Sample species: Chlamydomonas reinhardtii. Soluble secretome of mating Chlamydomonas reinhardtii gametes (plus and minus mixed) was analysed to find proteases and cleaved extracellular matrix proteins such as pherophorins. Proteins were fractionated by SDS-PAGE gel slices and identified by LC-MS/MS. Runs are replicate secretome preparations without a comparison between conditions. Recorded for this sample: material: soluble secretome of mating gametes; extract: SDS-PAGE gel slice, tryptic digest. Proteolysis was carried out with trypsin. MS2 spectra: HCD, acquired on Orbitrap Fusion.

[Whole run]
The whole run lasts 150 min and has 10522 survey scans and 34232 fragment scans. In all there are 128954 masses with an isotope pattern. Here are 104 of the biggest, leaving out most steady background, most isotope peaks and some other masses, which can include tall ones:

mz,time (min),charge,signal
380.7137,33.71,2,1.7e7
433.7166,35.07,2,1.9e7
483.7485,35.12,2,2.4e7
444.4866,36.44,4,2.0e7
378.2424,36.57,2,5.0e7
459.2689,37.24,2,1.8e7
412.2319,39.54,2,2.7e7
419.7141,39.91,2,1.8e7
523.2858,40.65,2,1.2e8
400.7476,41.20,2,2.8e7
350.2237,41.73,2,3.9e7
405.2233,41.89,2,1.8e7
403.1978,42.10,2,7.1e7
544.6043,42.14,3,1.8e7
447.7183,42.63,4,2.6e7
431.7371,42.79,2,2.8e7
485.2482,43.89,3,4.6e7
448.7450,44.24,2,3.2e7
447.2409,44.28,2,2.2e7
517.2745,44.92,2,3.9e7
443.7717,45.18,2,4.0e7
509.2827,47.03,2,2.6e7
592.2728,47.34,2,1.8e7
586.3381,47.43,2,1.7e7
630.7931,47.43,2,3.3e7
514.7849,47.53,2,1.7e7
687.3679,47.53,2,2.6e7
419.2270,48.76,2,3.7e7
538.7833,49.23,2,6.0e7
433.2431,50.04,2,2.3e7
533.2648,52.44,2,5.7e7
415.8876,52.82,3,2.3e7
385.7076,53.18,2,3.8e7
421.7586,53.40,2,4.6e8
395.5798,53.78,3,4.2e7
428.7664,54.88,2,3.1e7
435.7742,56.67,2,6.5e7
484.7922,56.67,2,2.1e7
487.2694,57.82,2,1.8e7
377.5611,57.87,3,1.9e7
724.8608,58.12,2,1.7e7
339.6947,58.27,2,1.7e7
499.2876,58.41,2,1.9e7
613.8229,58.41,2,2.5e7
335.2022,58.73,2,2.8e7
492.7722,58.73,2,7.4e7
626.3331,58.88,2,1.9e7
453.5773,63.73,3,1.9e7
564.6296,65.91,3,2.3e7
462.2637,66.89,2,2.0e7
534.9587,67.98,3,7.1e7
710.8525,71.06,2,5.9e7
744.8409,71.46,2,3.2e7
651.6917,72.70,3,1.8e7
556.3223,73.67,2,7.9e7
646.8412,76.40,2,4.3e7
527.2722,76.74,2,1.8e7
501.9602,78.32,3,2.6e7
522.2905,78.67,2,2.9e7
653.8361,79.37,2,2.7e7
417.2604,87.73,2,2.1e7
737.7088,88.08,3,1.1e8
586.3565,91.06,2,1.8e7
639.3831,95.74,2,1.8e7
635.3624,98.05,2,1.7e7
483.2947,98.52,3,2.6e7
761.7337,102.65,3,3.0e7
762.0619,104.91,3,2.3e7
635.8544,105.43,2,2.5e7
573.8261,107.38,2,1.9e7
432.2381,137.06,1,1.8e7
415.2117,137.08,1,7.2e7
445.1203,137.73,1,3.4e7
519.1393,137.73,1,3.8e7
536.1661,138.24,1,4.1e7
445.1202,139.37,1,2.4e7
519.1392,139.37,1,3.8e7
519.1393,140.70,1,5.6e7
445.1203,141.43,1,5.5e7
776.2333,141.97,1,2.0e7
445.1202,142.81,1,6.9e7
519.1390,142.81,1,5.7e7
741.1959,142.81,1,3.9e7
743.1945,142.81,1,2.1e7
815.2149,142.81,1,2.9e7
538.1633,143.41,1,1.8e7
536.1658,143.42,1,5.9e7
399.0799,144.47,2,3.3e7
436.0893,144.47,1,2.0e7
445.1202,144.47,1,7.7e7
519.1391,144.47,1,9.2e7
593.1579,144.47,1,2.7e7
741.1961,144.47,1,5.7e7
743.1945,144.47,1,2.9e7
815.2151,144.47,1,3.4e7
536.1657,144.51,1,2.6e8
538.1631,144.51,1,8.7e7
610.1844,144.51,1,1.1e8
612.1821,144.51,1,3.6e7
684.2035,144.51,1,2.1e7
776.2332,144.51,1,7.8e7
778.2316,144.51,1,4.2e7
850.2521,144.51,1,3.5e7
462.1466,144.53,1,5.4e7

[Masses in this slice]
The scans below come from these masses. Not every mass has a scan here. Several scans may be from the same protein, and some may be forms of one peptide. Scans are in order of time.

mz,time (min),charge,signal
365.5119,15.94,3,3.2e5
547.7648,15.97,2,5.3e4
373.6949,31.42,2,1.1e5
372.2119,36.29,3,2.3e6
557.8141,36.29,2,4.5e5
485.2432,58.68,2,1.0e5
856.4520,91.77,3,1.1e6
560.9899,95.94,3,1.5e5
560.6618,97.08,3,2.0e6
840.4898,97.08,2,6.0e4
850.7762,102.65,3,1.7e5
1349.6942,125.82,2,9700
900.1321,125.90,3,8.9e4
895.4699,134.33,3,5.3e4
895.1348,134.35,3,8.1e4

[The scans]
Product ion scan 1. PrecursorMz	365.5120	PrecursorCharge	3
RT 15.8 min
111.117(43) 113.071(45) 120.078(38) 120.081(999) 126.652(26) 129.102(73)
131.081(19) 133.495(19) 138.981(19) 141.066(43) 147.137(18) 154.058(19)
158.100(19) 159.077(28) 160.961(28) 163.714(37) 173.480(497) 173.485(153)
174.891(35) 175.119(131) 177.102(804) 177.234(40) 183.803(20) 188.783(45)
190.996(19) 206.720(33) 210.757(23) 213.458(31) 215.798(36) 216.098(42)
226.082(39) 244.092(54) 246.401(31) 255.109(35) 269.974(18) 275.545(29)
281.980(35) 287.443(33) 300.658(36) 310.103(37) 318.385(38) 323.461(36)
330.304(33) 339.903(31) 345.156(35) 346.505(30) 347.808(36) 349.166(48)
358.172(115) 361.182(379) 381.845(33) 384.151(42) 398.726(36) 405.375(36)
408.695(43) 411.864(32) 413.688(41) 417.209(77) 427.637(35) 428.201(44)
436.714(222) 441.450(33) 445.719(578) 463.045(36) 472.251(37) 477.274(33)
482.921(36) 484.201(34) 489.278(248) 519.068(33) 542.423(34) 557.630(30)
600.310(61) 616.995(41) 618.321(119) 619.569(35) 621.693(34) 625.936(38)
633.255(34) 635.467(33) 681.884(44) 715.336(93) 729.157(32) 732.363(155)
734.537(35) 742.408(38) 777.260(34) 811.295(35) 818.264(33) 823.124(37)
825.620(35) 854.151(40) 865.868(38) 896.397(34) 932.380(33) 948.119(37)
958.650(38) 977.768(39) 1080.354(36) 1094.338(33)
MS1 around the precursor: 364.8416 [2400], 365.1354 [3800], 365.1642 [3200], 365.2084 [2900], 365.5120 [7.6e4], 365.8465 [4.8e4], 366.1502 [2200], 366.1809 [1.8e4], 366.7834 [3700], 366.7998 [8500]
Peak assignments:
- 175.12: y1
- 361.18: y3
- 489.28: y4
- 618.32: y5
- 732.36: y6
- 417.21: y7++
- 445.72: y8++
- 346.51: y9+++
- 472.25: y4-NH3
- 600.31: y5-H2O
- 300.66: y5-H2O++
- 715.34: y6-NH3
- 358.17: y6-NH3++
- 408.70: y7-NH3++
- 436.71: y8-H2O++
- 345.16: b4-H2O
- 177.10: a2
- 131.08: int GT-CO
- 141.07: int GT-H2O
- 159.08: int GT
- 216.10: int TN
- 226.08: int NE-H2O
- 244.09: int NE
- 120.08: F immonium
Sequence: GFGTNEKGER
Match confidence: 99%
Protein: 3-isopropylmalate dehydrogenase (CHLRE_07g325400v5, A8I7N8)

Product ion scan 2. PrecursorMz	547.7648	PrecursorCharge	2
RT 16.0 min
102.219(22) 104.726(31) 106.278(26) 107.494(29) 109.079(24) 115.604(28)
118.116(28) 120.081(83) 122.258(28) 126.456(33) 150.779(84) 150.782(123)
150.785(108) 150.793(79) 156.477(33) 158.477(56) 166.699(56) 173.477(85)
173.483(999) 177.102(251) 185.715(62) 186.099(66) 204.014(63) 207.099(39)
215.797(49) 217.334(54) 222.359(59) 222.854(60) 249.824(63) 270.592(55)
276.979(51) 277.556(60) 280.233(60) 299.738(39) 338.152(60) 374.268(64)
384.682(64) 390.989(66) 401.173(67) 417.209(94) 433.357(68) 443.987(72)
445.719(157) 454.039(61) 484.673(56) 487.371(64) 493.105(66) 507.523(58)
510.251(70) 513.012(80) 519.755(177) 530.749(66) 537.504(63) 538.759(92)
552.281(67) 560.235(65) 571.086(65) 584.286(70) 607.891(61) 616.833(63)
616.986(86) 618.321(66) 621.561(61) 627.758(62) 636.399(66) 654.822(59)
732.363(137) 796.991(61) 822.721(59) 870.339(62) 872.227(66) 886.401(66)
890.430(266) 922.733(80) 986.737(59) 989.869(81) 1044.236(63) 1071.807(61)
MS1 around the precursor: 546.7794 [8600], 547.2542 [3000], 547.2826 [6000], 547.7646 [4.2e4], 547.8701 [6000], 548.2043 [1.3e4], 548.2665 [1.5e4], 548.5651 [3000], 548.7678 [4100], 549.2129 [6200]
Same neutral mass as scan 1, in a different charge state and at about the same time. The peaks in common include scan 1's y5, y6, y7++ and y8++.
Peak assignments:
- 618.32: y5
- 732.36: y6
- 417.21: y7++
- 890.43: y8
- 445.72: y8++
- 510.25: y9-H2O++
- 177.10: a2
- 538.76: parent-H2O++
- 120.08: F immonium
Sequence: GFGTNEKGER
Match confidence: 90%
Protein: 3-isopropylmalate dehydrogenase (CHLRE_07g325400v5, A8I7N8)

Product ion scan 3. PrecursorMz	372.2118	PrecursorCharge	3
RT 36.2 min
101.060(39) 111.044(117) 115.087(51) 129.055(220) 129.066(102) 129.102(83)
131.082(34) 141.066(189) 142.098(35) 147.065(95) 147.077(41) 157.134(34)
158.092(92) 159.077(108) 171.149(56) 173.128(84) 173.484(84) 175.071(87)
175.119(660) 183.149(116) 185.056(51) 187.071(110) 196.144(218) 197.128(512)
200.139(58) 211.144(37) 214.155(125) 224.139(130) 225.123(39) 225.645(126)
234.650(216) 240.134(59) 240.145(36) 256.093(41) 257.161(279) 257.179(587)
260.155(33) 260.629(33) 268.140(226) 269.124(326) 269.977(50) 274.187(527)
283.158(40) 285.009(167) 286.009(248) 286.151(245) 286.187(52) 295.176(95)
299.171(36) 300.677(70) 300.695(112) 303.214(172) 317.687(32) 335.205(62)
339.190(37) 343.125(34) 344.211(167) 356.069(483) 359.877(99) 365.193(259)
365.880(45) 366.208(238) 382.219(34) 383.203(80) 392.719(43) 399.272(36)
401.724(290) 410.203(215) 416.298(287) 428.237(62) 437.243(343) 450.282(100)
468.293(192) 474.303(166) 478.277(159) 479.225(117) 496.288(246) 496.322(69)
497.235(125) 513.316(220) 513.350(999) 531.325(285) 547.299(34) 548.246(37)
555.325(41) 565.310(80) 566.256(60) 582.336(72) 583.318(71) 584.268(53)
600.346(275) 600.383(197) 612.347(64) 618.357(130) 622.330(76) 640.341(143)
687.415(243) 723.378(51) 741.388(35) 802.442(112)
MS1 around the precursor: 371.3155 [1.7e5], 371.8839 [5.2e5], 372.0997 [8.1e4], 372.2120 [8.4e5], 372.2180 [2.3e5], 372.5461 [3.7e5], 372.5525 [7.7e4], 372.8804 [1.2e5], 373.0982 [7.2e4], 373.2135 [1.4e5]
Peak assignments:
- 175.12: y1
- 303.21: y2
- 416.30: y3
- 513.35: y4
- 257.18: y4++
- 600.38: y5
- 300.70: y5++
- 687.42: y6
- 344.21: y6++
- 802.44: y7
- 401.72: y7++
- 437.24: y8++
- 158.09: y1-NH3
- 286.19: y2-NH3
- 399.27: y3-NH3
- 200.14: y3-NH3++
- 496.32: y4-NH3
- 335.21: y6-H2O++
- 392.72: y7-H2O++
- 428.24: y8-H2O++
- 224.14: b2-H2O
- 225.12: b2-NH3
- 295.18: b3-H2O
- 410.20: b4-H2O
- 497.24: b5-H2O
- 584.27: b6-H2O
- 214.16: a2
- 366.21: parent-H2O+++
Sequence: QLADSSPLKR
Match confidence: 99%
Protein: 3-isopropylmalate dehydrogenase (CHLRE_07g325400v5, A8I7N8)
Likely co-fragmented peptide: ERPLSGTVVR/3 at m/z 371.88, with y2 274.19, b2 286.15, b3 383.20, y4 474.30, b4 496.29, y5 531.33, b5 583.32, y6 618.36, b6 640.34, b7 741.39

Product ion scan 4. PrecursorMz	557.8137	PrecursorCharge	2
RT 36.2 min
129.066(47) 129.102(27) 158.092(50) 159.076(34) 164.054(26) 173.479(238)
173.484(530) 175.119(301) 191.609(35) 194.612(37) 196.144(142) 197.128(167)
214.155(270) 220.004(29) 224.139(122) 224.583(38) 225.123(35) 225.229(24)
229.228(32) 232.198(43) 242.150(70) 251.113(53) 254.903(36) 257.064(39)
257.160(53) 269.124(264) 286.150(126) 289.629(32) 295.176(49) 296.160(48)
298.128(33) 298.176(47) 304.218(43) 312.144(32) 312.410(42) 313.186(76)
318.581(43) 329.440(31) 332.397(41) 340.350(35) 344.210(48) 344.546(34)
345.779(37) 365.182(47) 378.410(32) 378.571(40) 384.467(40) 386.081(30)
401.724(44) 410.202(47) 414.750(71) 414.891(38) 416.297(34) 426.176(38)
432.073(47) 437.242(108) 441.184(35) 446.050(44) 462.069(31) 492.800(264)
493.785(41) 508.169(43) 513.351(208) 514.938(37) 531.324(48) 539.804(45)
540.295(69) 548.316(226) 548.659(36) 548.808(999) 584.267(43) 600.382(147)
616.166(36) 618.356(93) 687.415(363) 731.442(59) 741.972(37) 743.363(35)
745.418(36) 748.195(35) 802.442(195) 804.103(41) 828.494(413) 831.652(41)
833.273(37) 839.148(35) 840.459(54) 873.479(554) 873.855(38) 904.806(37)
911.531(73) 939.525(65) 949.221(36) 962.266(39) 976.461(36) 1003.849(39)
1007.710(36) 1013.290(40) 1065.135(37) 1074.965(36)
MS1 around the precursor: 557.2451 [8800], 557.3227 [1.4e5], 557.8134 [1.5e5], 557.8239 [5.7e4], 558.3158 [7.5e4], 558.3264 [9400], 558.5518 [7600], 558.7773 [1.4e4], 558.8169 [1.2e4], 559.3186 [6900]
The same neutral mass as scan 3, at another charge and at about the same time. Shared peaks include scan 3's y3, y4, y5, y6, y6++, y7, y7++ and y8++.
Peak assignments:
- 175.12: y1
- 416.30: y3
- 513.35: y4
- 600.38: y5
- 687.42: y6
- 344.21: y6++
- 802.44: y7
- 401.72: y7++
- 873.48: y8
- 437.24: y8++
- 493.79: y9++
- 242.15: b2
- 313.19: b3
- 158.09: y1-NH3
- 224.14: b2-H2O
- 225.12: b2-NH3
- 295.18: b3-H2O
- 296.16: b3-NH3
- 410.20: b4-H2O
- 584.27: b6-H2O
- 214.16: a2
- 548.81: parent-H2O++
- 298.18: int SPL
Sequence: QLADSSPLKR
Match confidence: 99%
Protein: 3-isopropylmalate dehydrogenase (CHLRE_07g325400v5, A8I7N8)

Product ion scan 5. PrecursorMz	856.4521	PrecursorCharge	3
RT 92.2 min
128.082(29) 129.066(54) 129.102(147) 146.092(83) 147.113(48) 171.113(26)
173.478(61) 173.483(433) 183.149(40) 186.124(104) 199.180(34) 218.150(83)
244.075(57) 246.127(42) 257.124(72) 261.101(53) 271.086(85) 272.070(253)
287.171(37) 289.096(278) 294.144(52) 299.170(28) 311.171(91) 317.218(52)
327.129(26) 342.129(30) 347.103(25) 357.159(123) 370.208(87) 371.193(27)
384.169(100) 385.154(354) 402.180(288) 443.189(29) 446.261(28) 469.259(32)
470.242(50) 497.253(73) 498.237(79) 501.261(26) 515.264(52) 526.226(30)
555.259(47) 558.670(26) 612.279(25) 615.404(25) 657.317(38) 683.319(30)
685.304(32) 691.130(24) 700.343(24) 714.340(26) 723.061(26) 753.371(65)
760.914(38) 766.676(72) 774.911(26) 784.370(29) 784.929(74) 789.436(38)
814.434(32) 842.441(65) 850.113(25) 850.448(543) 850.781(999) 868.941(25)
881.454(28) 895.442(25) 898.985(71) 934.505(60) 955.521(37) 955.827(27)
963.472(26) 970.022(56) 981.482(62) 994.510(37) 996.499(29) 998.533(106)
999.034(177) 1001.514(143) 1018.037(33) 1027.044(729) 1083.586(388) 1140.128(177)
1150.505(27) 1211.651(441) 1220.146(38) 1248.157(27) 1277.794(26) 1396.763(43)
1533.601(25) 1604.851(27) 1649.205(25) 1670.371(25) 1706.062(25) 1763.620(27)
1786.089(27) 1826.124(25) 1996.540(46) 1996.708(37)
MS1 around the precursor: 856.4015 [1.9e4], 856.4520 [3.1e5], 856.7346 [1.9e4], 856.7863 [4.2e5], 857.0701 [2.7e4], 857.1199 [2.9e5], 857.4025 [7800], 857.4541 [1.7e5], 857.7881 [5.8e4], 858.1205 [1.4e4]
Peak assignments:
- 147.11: y1
- 218.15: y2
- 317.22: y3
- 446.26: y4
- 789.44: y7
- 1001.51: y9
- 501.26: y9++
- 1211.65: y11
- 1396.76: y13
- 784.93: y15++
- 842.44: y16++
- 898.99: y17++
- 934.51: y18++
- 970.02: y19++
- 998.53: y20++
- 1027.04: y21++
- 1083.59: y22++
- 1140.13: y23++
- 1220.15: y24++
- 289.10: b2
- 402.18: b3
- 515.26: b4
- 700.34: b7
- 129.10: y1-H2O
- 1018.04: y21-H2O++
- 271.09: b2-H2O
- 272.07: b2-NH3
- 384.17: b3-H2O
- 385.15: b3-NH3
- 497.25: b4-H2O
- 498.24: b4-NH3
- 555.26: b5-NH3
- 612.28: b6-NH3
- 683.32: b7-NH3
- 753.37: b8-H2O
- 981.48: b10-H2O
- 774.91: b16-H2O++
- 996.50: b20-NH3++
- 261.10: a2
- 850.45: parent-H2O+++
- 850.78: parent-NH3+++
- 129.07: int GA
- 171.11: int IG
- 186.12: int GK
- 257.12: int GGAA
- 287.17: int TGK
- 299.17: int IGGA
- 342.13: int PDE
- 371.19: int AAID
- 685.30: int PDETLE
- 999.03: y20++ isotope
Sequence: QC[+57.0215]LIGGAAIDATGKPLPDETLEVAK
Match confidence: 99%
Protein: 3-isopropylmalate dehydrogenase (CHLRE_07g325400v5, A8I7N8)

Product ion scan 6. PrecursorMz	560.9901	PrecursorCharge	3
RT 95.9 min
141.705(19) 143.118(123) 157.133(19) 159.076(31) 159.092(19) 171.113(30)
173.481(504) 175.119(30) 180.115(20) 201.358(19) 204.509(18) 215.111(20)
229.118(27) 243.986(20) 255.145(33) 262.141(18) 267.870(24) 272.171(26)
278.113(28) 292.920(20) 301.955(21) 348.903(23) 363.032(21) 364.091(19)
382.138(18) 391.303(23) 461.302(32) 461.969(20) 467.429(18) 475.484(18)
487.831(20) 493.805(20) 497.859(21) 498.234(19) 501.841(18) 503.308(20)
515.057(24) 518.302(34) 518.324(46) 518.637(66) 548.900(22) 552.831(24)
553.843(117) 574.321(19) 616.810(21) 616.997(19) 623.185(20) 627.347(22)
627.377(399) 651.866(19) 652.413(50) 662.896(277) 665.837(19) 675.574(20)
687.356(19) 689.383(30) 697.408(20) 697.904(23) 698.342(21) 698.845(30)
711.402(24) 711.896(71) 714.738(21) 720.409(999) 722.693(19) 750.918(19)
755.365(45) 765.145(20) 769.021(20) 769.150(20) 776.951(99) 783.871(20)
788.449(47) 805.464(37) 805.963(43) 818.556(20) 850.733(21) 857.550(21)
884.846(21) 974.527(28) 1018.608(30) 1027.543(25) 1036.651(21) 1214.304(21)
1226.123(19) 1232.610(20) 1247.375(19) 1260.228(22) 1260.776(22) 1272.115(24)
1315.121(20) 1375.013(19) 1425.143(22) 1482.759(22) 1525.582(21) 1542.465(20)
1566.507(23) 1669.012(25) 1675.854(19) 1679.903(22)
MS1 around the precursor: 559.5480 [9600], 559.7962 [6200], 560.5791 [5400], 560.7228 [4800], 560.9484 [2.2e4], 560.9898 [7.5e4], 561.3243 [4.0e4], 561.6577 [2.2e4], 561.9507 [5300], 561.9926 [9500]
Peak assignments:
- 175.12: y1
- 272.17: y2
- 652.41: y6
- 461.30: y8++
- 518.32: y9++
- 553.84: y10++
- 627.38: y11++
- 662.90: y12++
- 720.41: y13++
- 776.95: y14++
- 518.30: y14+++
- 805.46: y15++
- 255.15: y2-NH3
- 1018.61: y9-NH3
- 711.90: y13-NH3++
- 143.12: int GL-CO
- 171.11: int GL
- 229.12: int LN[+0.9840]
- 805.96: y15++ isotope
Sequence: AGLN[+0.9840]AFANLRPAIVPR
Match confidence: 99%
Protein: 3-isopropylmalate dehydrogenase (CHLRE_07g325400v5, A8I7N8)

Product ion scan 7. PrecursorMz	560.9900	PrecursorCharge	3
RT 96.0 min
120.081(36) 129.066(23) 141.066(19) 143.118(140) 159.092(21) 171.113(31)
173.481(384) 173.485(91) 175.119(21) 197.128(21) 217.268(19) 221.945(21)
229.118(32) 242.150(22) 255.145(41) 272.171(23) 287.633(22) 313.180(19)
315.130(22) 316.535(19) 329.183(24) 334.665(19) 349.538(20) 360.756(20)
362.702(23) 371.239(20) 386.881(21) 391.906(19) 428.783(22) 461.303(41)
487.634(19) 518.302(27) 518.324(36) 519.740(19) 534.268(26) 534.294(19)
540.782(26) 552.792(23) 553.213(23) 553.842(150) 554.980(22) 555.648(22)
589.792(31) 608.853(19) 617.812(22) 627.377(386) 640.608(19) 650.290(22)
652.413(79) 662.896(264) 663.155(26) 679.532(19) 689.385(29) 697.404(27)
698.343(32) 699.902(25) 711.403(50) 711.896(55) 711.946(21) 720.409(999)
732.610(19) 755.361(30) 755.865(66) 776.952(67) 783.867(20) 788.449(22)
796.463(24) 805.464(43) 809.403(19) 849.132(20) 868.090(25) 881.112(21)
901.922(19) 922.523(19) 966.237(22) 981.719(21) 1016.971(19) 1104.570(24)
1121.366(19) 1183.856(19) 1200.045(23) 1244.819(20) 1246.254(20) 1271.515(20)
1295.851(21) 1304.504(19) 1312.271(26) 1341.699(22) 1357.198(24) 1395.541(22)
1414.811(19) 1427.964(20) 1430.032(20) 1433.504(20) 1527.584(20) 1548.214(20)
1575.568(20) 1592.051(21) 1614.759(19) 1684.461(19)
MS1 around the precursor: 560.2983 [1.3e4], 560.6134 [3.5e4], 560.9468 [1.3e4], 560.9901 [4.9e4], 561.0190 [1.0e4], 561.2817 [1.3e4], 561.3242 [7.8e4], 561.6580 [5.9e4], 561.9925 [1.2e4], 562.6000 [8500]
The same precursor as scan 6 and at about the same time. Recurring here: that scan's y9++, y10++, y11++, y12++, y13++, y14++, y14+++ and y15++.
Peak assignments:
- 175.12: y1
- 272.17: y2
- 371.24: y3
- 652.41: y6
- 461.30: y8++
- 518.32: y9++
- 553.84: y10++
- 627.38: y11++
- 662.90: y12++
- 720.41: y13++
- 776.95: y14++
- 518.30: y14+++
- 805.46: y15++
- 129.07: b2
- 242.15: b3
- 255.15: y2-NH3
- 711.90: y13-NH3++
- 554.98: parent-H2O+++
- 143.12: int GL-CO
- 171.11: int GL
- 197.13: int VP
- 229.12: int LN[+0.9840]
- 120.08: F immonium
Sequence: AGLN[+0.9840]AFANLRPAIVPR
Match confidence: 99%
Protein: 3-isopropylmalate dehydrogenase (CHLRE_07g325400v5, A8I7N8)

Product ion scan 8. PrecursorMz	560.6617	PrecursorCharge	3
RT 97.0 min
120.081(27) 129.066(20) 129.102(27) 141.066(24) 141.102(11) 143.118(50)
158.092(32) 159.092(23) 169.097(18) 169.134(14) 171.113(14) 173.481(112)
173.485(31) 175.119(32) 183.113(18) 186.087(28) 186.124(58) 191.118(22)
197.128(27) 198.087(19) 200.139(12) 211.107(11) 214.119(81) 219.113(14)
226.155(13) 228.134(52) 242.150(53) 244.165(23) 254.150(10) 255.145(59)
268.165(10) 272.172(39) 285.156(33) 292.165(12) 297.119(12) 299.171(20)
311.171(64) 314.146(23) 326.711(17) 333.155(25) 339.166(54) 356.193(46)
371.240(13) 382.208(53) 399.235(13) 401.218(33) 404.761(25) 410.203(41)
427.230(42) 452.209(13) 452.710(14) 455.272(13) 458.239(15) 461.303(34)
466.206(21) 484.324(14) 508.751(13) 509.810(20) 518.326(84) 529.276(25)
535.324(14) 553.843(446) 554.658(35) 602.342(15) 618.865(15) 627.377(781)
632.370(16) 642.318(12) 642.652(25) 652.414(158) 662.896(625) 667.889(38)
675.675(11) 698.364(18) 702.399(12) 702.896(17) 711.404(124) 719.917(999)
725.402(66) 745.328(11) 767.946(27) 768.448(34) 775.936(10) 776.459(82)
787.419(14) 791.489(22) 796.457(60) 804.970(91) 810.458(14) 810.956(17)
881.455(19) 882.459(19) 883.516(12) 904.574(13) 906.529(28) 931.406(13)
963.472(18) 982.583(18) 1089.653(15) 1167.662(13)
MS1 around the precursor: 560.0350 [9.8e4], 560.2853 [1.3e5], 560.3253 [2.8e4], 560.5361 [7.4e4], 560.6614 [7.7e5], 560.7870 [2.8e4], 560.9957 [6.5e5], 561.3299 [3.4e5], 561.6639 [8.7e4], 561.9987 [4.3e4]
Against scan 7, this peptide measures about 0.98 Da lighter. Recurring here: that scan's y2, y3, y6, y8++, y9++, y10++, y11++ and y12++. Shifted by that mass, divided by the ion's charge: scan 7's y13++ to 719.92, y14++ to 776.46, y15++ to 804.97.
Peak assignments:
- 175.12: y1
- 272.17: y2
- 371.24: y3
- 186.12: y3++
- 484.32: y4
- 652.41: y6
- 326.71: y6++
- 404.76: y7++
- 461.30: y8++
- 518.33: y9++
- 553.84: y10++
- 627.38: y11++
- 662.90: y12++
- 719.92: y13++
- 776.46: y14++
- 804.97: y15++
- 129.07: b2
- 242.15: b3
- 356.19: b4
- 427.23: b5
- 158.09: y1-NH3
- 255.15: y2-NH3
- 791.49: y7-NH3
- 904.57: y8-NH3
- 509.81: y9-NH3++
- 1089.65: y10-NH3
- 618.87: y11-NH3++
- 711.40: y13-NH3++
- 767.95: y14-NH3++
- 796.46: y15-NH3++
- 339.17: b4-NH3
- 410.20: b5-NH3
- 399.24: a5
- 554.66: parent-H2O+++
- 141.10: int PA-CO
- 143.12: int GL-CO
- 169.10: int PA
- 169.13: int VP-CO
- 171.11: int GL
- 186.09: int NA
- 191.12: int AF-CO
- 197.13: int VP
- 200.14: int LN-CO
- 219.11: int AF
- 228.13: int LN
- 285.16: int GLN
- 299.17: int LNA
- 333.16: int NAF
- 455.27: int ANLR
- 120.08: F immonium
- 768.45: y14-NH3++ isotope
Sequence: AGLNAFANLRPAIVPR
Match confidence: 99%
Protein: 3-isopropylmalate dehydrogenase (CHLRE_07g325400v5, A8I7N8)

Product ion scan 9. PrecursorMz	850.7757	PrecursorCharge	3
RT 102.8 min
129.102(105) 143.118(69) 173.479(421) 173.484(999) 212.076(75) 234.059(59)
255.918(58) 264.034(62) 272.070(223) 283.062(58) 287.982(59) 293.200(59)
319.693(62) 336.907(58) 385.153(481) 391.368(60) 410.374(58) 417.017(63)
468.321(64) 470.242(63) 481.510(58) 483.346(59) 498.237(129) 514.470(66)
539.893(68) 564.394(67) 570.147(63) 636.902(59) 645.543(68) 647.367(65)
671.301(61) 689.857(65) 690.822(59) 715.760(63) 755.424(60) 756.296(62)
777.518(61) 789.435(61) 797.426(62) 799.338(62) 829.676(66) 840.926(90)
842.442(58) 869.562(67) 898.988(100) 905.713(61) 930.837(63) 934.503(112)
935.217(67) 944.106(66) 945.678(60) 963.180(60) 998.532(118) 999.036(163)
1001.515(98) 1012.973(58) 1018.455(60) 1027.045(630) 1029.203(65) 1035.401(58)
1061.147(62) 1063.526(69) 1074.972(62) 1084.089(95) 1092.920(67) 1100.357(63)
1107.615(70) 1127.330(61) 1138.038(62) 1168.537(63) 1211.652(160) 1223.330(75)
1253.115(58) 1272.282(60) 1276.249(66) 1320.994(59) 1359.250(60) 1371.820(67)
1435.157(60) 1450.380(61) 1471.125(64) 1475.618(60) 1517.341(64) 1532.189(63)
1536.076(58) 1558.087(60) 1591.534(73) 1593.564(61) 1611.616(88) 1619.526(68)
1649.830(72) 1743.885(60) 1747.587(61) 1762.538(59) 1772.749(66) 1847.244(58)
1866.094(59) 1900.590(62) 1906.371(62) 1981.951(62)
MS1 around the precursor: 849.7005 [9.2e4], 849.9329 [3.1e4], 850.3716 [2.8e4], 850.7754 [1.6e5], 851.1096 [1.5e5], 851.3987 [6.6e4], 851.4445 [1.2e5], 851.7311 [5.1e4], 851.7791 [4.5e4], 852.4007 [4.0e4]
Against scan 5, the neutral mass is about 17.03 Da lighter. Shared peaks include scan 5's y7, y9, y11, y16++, y17++, y18++, y20++ and y21++. Shifted by that mass: scan 5's b2 to 272.07, b3 to 385.15, b4 to 498.24.
Peak assignments:
- 789.44: y7
- 1001.52: y9
- 1211.65: y11
- 842.44: y16++
- 898.99: y17++
- 934.50: y18++
- 998.53: y20++
- 1027.05: y21++
- 272.07: b2
- 385.15: b3
- 498.24: b4
- 129.10: y1-H2O
- 1743.89: b18-H2O
- 470.24: a4
- 999.04: y20++ isotope
Sequence: [-17.0265]-QC[+57.0215]LIGGAAIDATGKPLPDETLEVAK
Match confidence: 90%
Protein: 3-isopropylmalate dehydrogenase (CHLRE_07g325400v5, A8I7N8)

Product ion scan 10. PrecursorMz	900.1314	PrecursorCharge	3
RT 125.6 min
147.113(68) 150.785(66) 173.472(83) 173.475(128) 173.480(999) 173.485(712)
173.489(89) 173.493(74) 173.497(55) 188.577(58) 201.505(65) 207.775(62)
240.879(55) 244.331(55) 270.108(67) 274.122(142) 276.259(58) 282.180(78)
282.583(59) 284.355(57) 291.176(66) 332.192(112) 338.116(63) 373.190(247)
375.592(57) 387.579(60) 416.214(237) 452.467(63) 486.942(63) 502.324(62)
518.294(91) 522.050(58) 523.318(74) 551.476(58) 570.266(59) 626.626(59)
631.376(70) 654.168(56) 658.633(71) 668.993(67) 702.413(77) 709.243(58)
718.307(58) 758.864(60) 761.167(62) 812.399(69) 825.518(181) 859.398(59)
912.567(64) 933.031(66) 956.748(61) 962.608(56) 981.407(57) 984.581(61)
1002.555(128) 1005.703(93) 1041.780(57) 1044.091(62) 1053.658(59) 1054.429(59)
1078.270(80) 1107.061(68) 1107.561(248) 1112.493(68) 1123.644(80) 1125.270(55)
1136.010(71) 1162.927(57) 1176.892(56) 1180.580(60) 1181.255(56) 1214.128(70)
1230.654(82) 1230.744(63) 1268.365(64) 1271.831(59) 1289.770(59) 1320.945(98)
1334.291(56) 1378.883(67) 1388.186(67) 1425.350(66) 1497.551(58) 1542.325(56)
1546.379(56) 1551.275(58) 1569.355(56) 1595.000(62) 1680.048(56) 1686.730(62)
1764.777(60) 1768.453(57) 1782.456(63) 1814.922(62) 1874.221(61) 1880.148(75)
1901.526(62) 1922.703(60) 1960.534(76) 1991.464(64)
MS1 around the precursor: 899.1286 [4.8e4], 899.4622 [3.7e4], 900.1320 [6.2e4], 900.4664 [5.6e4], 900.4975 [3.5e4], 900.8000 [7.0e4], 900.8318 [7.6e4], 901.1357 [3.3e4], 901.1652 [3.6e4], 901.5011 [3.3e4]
Peak assignments:
- 147.11: y1
- 332.19: y4
- 518.29: y6
- 631.38: y7
- 702.41: y8
- 1002.56: y11
- 1107.06: y23++
- 274.12: b2
- 373.19: b3
- 812.40: b8
Sequence: IC[+57.0215]VLPGDGIGPEIM[+15.9949]EVATQALSVAGGK
Match confidence: 90%
Protein: 3-isopropylmalate dehydrogenase (CHLRE_07g325400v5, A8I7N8)

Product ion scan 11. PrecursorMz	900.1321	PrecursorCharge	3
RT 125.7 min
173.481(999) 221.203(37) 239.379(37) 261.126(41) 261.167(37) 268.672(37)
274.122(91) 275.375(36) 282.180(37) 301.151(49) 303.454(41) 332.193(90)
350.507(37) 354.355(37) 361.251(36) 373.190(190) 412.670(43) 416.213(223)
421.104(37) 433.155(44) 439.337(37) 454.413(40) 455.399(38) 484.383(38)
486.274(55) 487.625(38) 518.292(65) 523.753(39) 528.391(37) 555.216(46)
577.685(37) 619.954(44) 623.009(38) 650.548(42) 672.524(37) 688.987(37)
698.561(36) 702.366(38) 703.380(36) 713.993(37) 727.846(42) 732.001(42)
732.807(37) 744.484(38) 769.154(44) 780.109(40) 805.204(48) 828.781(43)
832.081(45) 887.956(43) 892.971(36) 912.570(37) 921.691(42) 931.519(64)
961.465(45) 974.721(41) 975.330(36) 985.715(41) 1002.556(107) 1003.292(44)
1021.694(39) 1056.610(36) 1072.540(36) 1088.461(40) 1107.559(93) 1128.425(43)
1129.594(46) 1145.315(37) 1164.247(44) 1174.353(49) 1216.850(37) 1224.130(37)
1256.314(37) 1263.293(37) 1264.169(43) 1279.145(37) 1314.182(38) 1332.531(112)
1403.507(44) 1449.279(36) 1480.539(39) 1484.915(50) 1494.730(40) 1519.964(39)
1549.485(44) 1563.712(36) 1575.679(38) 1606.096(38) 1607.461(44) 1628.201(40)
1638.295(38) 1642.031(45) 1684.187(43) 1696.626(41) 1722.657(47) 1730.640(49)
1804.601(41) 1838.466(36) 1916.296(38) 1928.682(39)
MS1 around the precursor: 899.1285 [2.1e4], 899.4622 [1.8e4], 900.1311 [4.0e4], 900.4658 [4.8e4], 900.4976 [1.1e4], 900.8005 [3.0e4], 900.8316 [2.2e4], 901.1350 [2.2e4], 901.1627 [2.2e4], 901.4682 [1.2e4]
Same precursor as scan 10 and at about the same time. Shared peaks include scan 10's b2, b3, y4, y6 and y11.
Peak assignments:
- 332.19: y4
- 518.29: y6
- 931.52: y10
- 1002.56: y11
- 274.12: b2
- 373.19: b3
- 486.27: b4
Sequence: IC[+57.0215]VLPGDGIGPEIM[+15.9949]EVATQALSVAGGK
Match confidence: 90%
Protein: 3-isopropylmalate dehydrogenase (CHLRE_07g325400v5, A8I7N8)

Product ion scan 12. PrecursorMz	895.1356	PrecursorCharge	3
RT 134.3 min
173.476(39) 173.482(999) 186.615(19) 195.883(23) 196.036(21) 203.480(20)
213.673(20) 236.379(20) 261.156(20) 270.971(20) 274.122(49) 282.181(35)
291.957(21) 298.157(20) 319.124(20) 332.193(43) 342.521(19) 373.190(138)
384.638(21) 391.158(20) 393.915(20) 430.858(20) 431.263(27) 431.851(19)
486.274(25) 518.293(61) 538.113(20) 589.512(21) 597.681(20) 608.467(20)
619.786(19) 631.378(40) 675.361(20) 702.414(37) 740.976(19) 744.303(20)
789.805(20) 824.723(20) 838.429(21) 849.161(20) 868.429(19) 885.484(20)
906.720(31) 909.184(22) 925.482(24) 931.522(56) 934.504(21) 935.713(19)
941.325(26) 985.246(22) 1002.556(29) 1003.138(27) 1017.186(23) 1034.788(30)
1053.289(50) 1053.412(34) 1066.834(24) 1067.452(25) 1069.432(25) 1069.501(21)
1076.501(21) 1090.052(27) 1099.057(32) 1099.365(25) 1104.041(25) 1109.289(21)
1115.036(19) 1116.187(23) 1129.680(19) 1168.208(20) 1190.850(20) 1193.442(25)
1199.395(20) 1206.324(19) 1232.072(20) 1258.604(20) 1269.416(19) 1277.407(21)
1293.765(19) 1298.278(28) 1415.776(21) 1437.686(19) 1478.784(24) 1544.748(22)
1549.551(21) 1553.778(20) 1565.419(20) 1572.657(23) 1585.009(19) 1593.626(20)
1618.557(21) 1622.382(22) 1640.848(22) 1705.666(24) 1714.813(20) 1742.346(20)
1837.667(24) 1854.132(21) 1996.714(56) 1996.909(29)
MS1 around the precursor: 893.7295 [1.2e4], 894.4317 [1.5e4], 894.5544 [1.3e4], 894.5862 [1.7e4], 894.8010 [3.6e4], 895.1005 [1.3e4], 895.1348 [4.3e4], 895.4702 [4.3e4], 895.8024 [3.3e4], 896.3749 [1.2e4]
Peak assignments:
- 261.16: y3
- 332.19: y4
- 431.26: y5
- 518.29: y6
- 631.38: y7
- 702.41: y8
- 931.52: y10
- 1002.56: y11
- 1099.06: y23++
- 274.12: b2
- 373.19: b3
- 486.27: b4
- 925.48: b9
- 1090.05: y23-H2O++
Sequence: IC[+57.0215]VLPGDGIGPEIMEVATQALSVAGGK as its M+1 isotope
Match confidence: 90%
Protein: 3-isopropylmalate dehydrogenase (CHLRE_07g325400v5, A8I7N8)

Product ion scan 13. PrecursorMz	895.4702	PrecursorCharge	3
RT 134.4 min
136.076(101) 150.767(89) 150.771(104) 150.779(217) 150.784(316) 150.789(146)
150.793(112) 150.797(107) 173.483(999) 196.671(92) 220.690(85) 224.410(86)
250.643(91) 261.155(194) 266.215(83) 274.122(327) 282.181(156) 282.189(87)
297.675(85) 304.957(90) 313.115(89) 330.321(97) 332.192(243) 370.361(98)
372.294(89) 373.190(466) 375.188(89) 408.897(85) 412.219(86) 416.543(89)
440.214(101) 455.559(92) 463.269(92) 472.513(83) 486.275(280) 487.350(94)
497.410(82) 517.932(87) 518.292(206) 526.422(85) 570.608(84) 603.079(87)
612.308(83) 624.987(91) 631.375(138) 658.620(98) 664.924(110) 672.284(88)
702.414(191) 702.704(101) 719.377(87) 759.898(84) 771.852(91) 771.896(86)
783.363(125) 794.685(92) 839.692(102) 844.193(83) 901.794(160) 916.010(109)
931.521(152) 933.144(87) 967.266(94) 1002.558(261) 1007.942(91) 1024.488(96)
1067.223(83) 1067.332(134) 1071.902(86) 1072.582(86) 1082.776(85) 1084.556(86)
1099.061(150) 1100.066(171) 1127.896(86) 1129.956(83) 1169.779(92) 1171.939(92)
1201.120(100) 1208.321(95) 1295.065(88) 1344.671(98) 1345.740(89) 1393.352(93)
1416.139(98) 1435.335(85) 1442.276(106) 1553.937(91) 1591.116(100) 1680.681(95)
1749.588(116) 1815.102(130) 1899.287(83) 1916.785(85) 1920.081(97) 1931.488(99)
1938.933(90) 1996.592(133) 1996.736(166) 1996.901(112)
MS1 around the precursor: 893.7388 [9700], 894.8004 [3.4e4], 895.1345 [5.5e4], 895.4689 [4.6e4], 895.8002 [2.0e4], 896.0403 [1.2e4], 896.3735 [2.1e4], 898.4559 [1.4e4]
Peak assignments:
- 261.16: y3
- 332.19: y4
- 518.29: y6
- 631.38: y7
- 702.41: y8
- 931.52: y10
- 1002.56: y11
- 1099.06: y23++
- 274.12: b2
- 373.19: b3
- 486.28: b4
- 250.64: y6-H2O++
- 1344.67: y14-NH3
- 440.21: int PGDGI
Sequence: IC[+57.0215]VLPGDGIGPEIMEVATQALSVAGGK as its M+2 isotope
Match confidence: 90%
Protein: 3-isopropylmalate dehydrogenase (CHLRE_07g325400v5, A8I7N8)

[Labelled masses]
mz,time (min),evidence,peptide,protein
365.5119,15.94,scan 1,GFGTNEKGER,3-isopropylmalate dehydrogenase (A8I7N8)
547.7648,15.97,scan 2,GFGTNEKGER,3-isopropylmalate dehydrogenase (A8I7N8)
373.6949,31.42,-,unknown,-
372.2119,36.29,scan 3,QLADSSPLKR,3-isopropylmalate dehydrogenase (A8I7N8)
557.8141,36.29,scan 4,QLADSSPLKR,3-isopropylmalate dehydrogenase (A8I7N8)
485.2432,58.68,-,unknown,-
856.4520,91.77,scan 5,QC[+57.0215]LIGGAAIDATGKPLPDETLEVAK,3-isopropylmalate dehydrogenase (A8I7N8)
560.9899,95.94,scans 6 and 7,AGLN[+0.9840]AFANLRPAIVPR,3-isopropylmalate dehydrogenase (A8I7N8)
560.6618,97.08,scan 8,AGLNAFANLRPAIVPR,3-isopropylmalate dehydrogenase (A8I7N8)
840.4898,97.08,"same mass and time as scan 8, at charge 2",AGLNAFANLRPAIVPR,3-isopropylmalate dehydrogenase (A8I7N8)
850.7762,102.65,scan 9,[-17.0265]-QC[+57.0215]LIGGAAIDATGKPLPDETLEVAK,3-isopropylmalate dehydrogenase (A8I7N8)
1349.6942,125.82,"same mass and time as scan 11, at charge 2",IC[+57.0215]VLPGDGIGPEIM[+15.9949]EVATQALSVAGGK,3-isopropylmalate dehydrogenase (A8I7N8)
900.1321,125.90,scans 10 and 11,IC[+57.0215]VLPGDGIGPEIM[+15.9949]EVATQALSVAGGK,3-isopropylmalate dehydrogenase (A8I7N8)
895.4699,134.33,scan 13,IC[+57.0215]VLPGDGIGPEIMEVATQALSVAGGK as its M+2 isotope,3-isopropylmalate dehydrogenase (A8I7N8)
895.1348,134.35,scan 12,IC[+57.0215]VLPGDGIGPEIMEVATQALSVAGGK as its M+1 isotope,3-isopropylmalate dehydrogenase (A8I7N8)

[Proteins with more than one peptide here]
- Scans 1, 2, 3, 4, 5, 6, 7, 8, 9, 10, 11, 12 and 13: 5 peptides of 3-isopropylmalate dehydrogenase (CHLRE_07g325400v5, A8I7N8). These scans cover residues 45-71, 80-104, 137-162 and 187-196 of its 400 residues.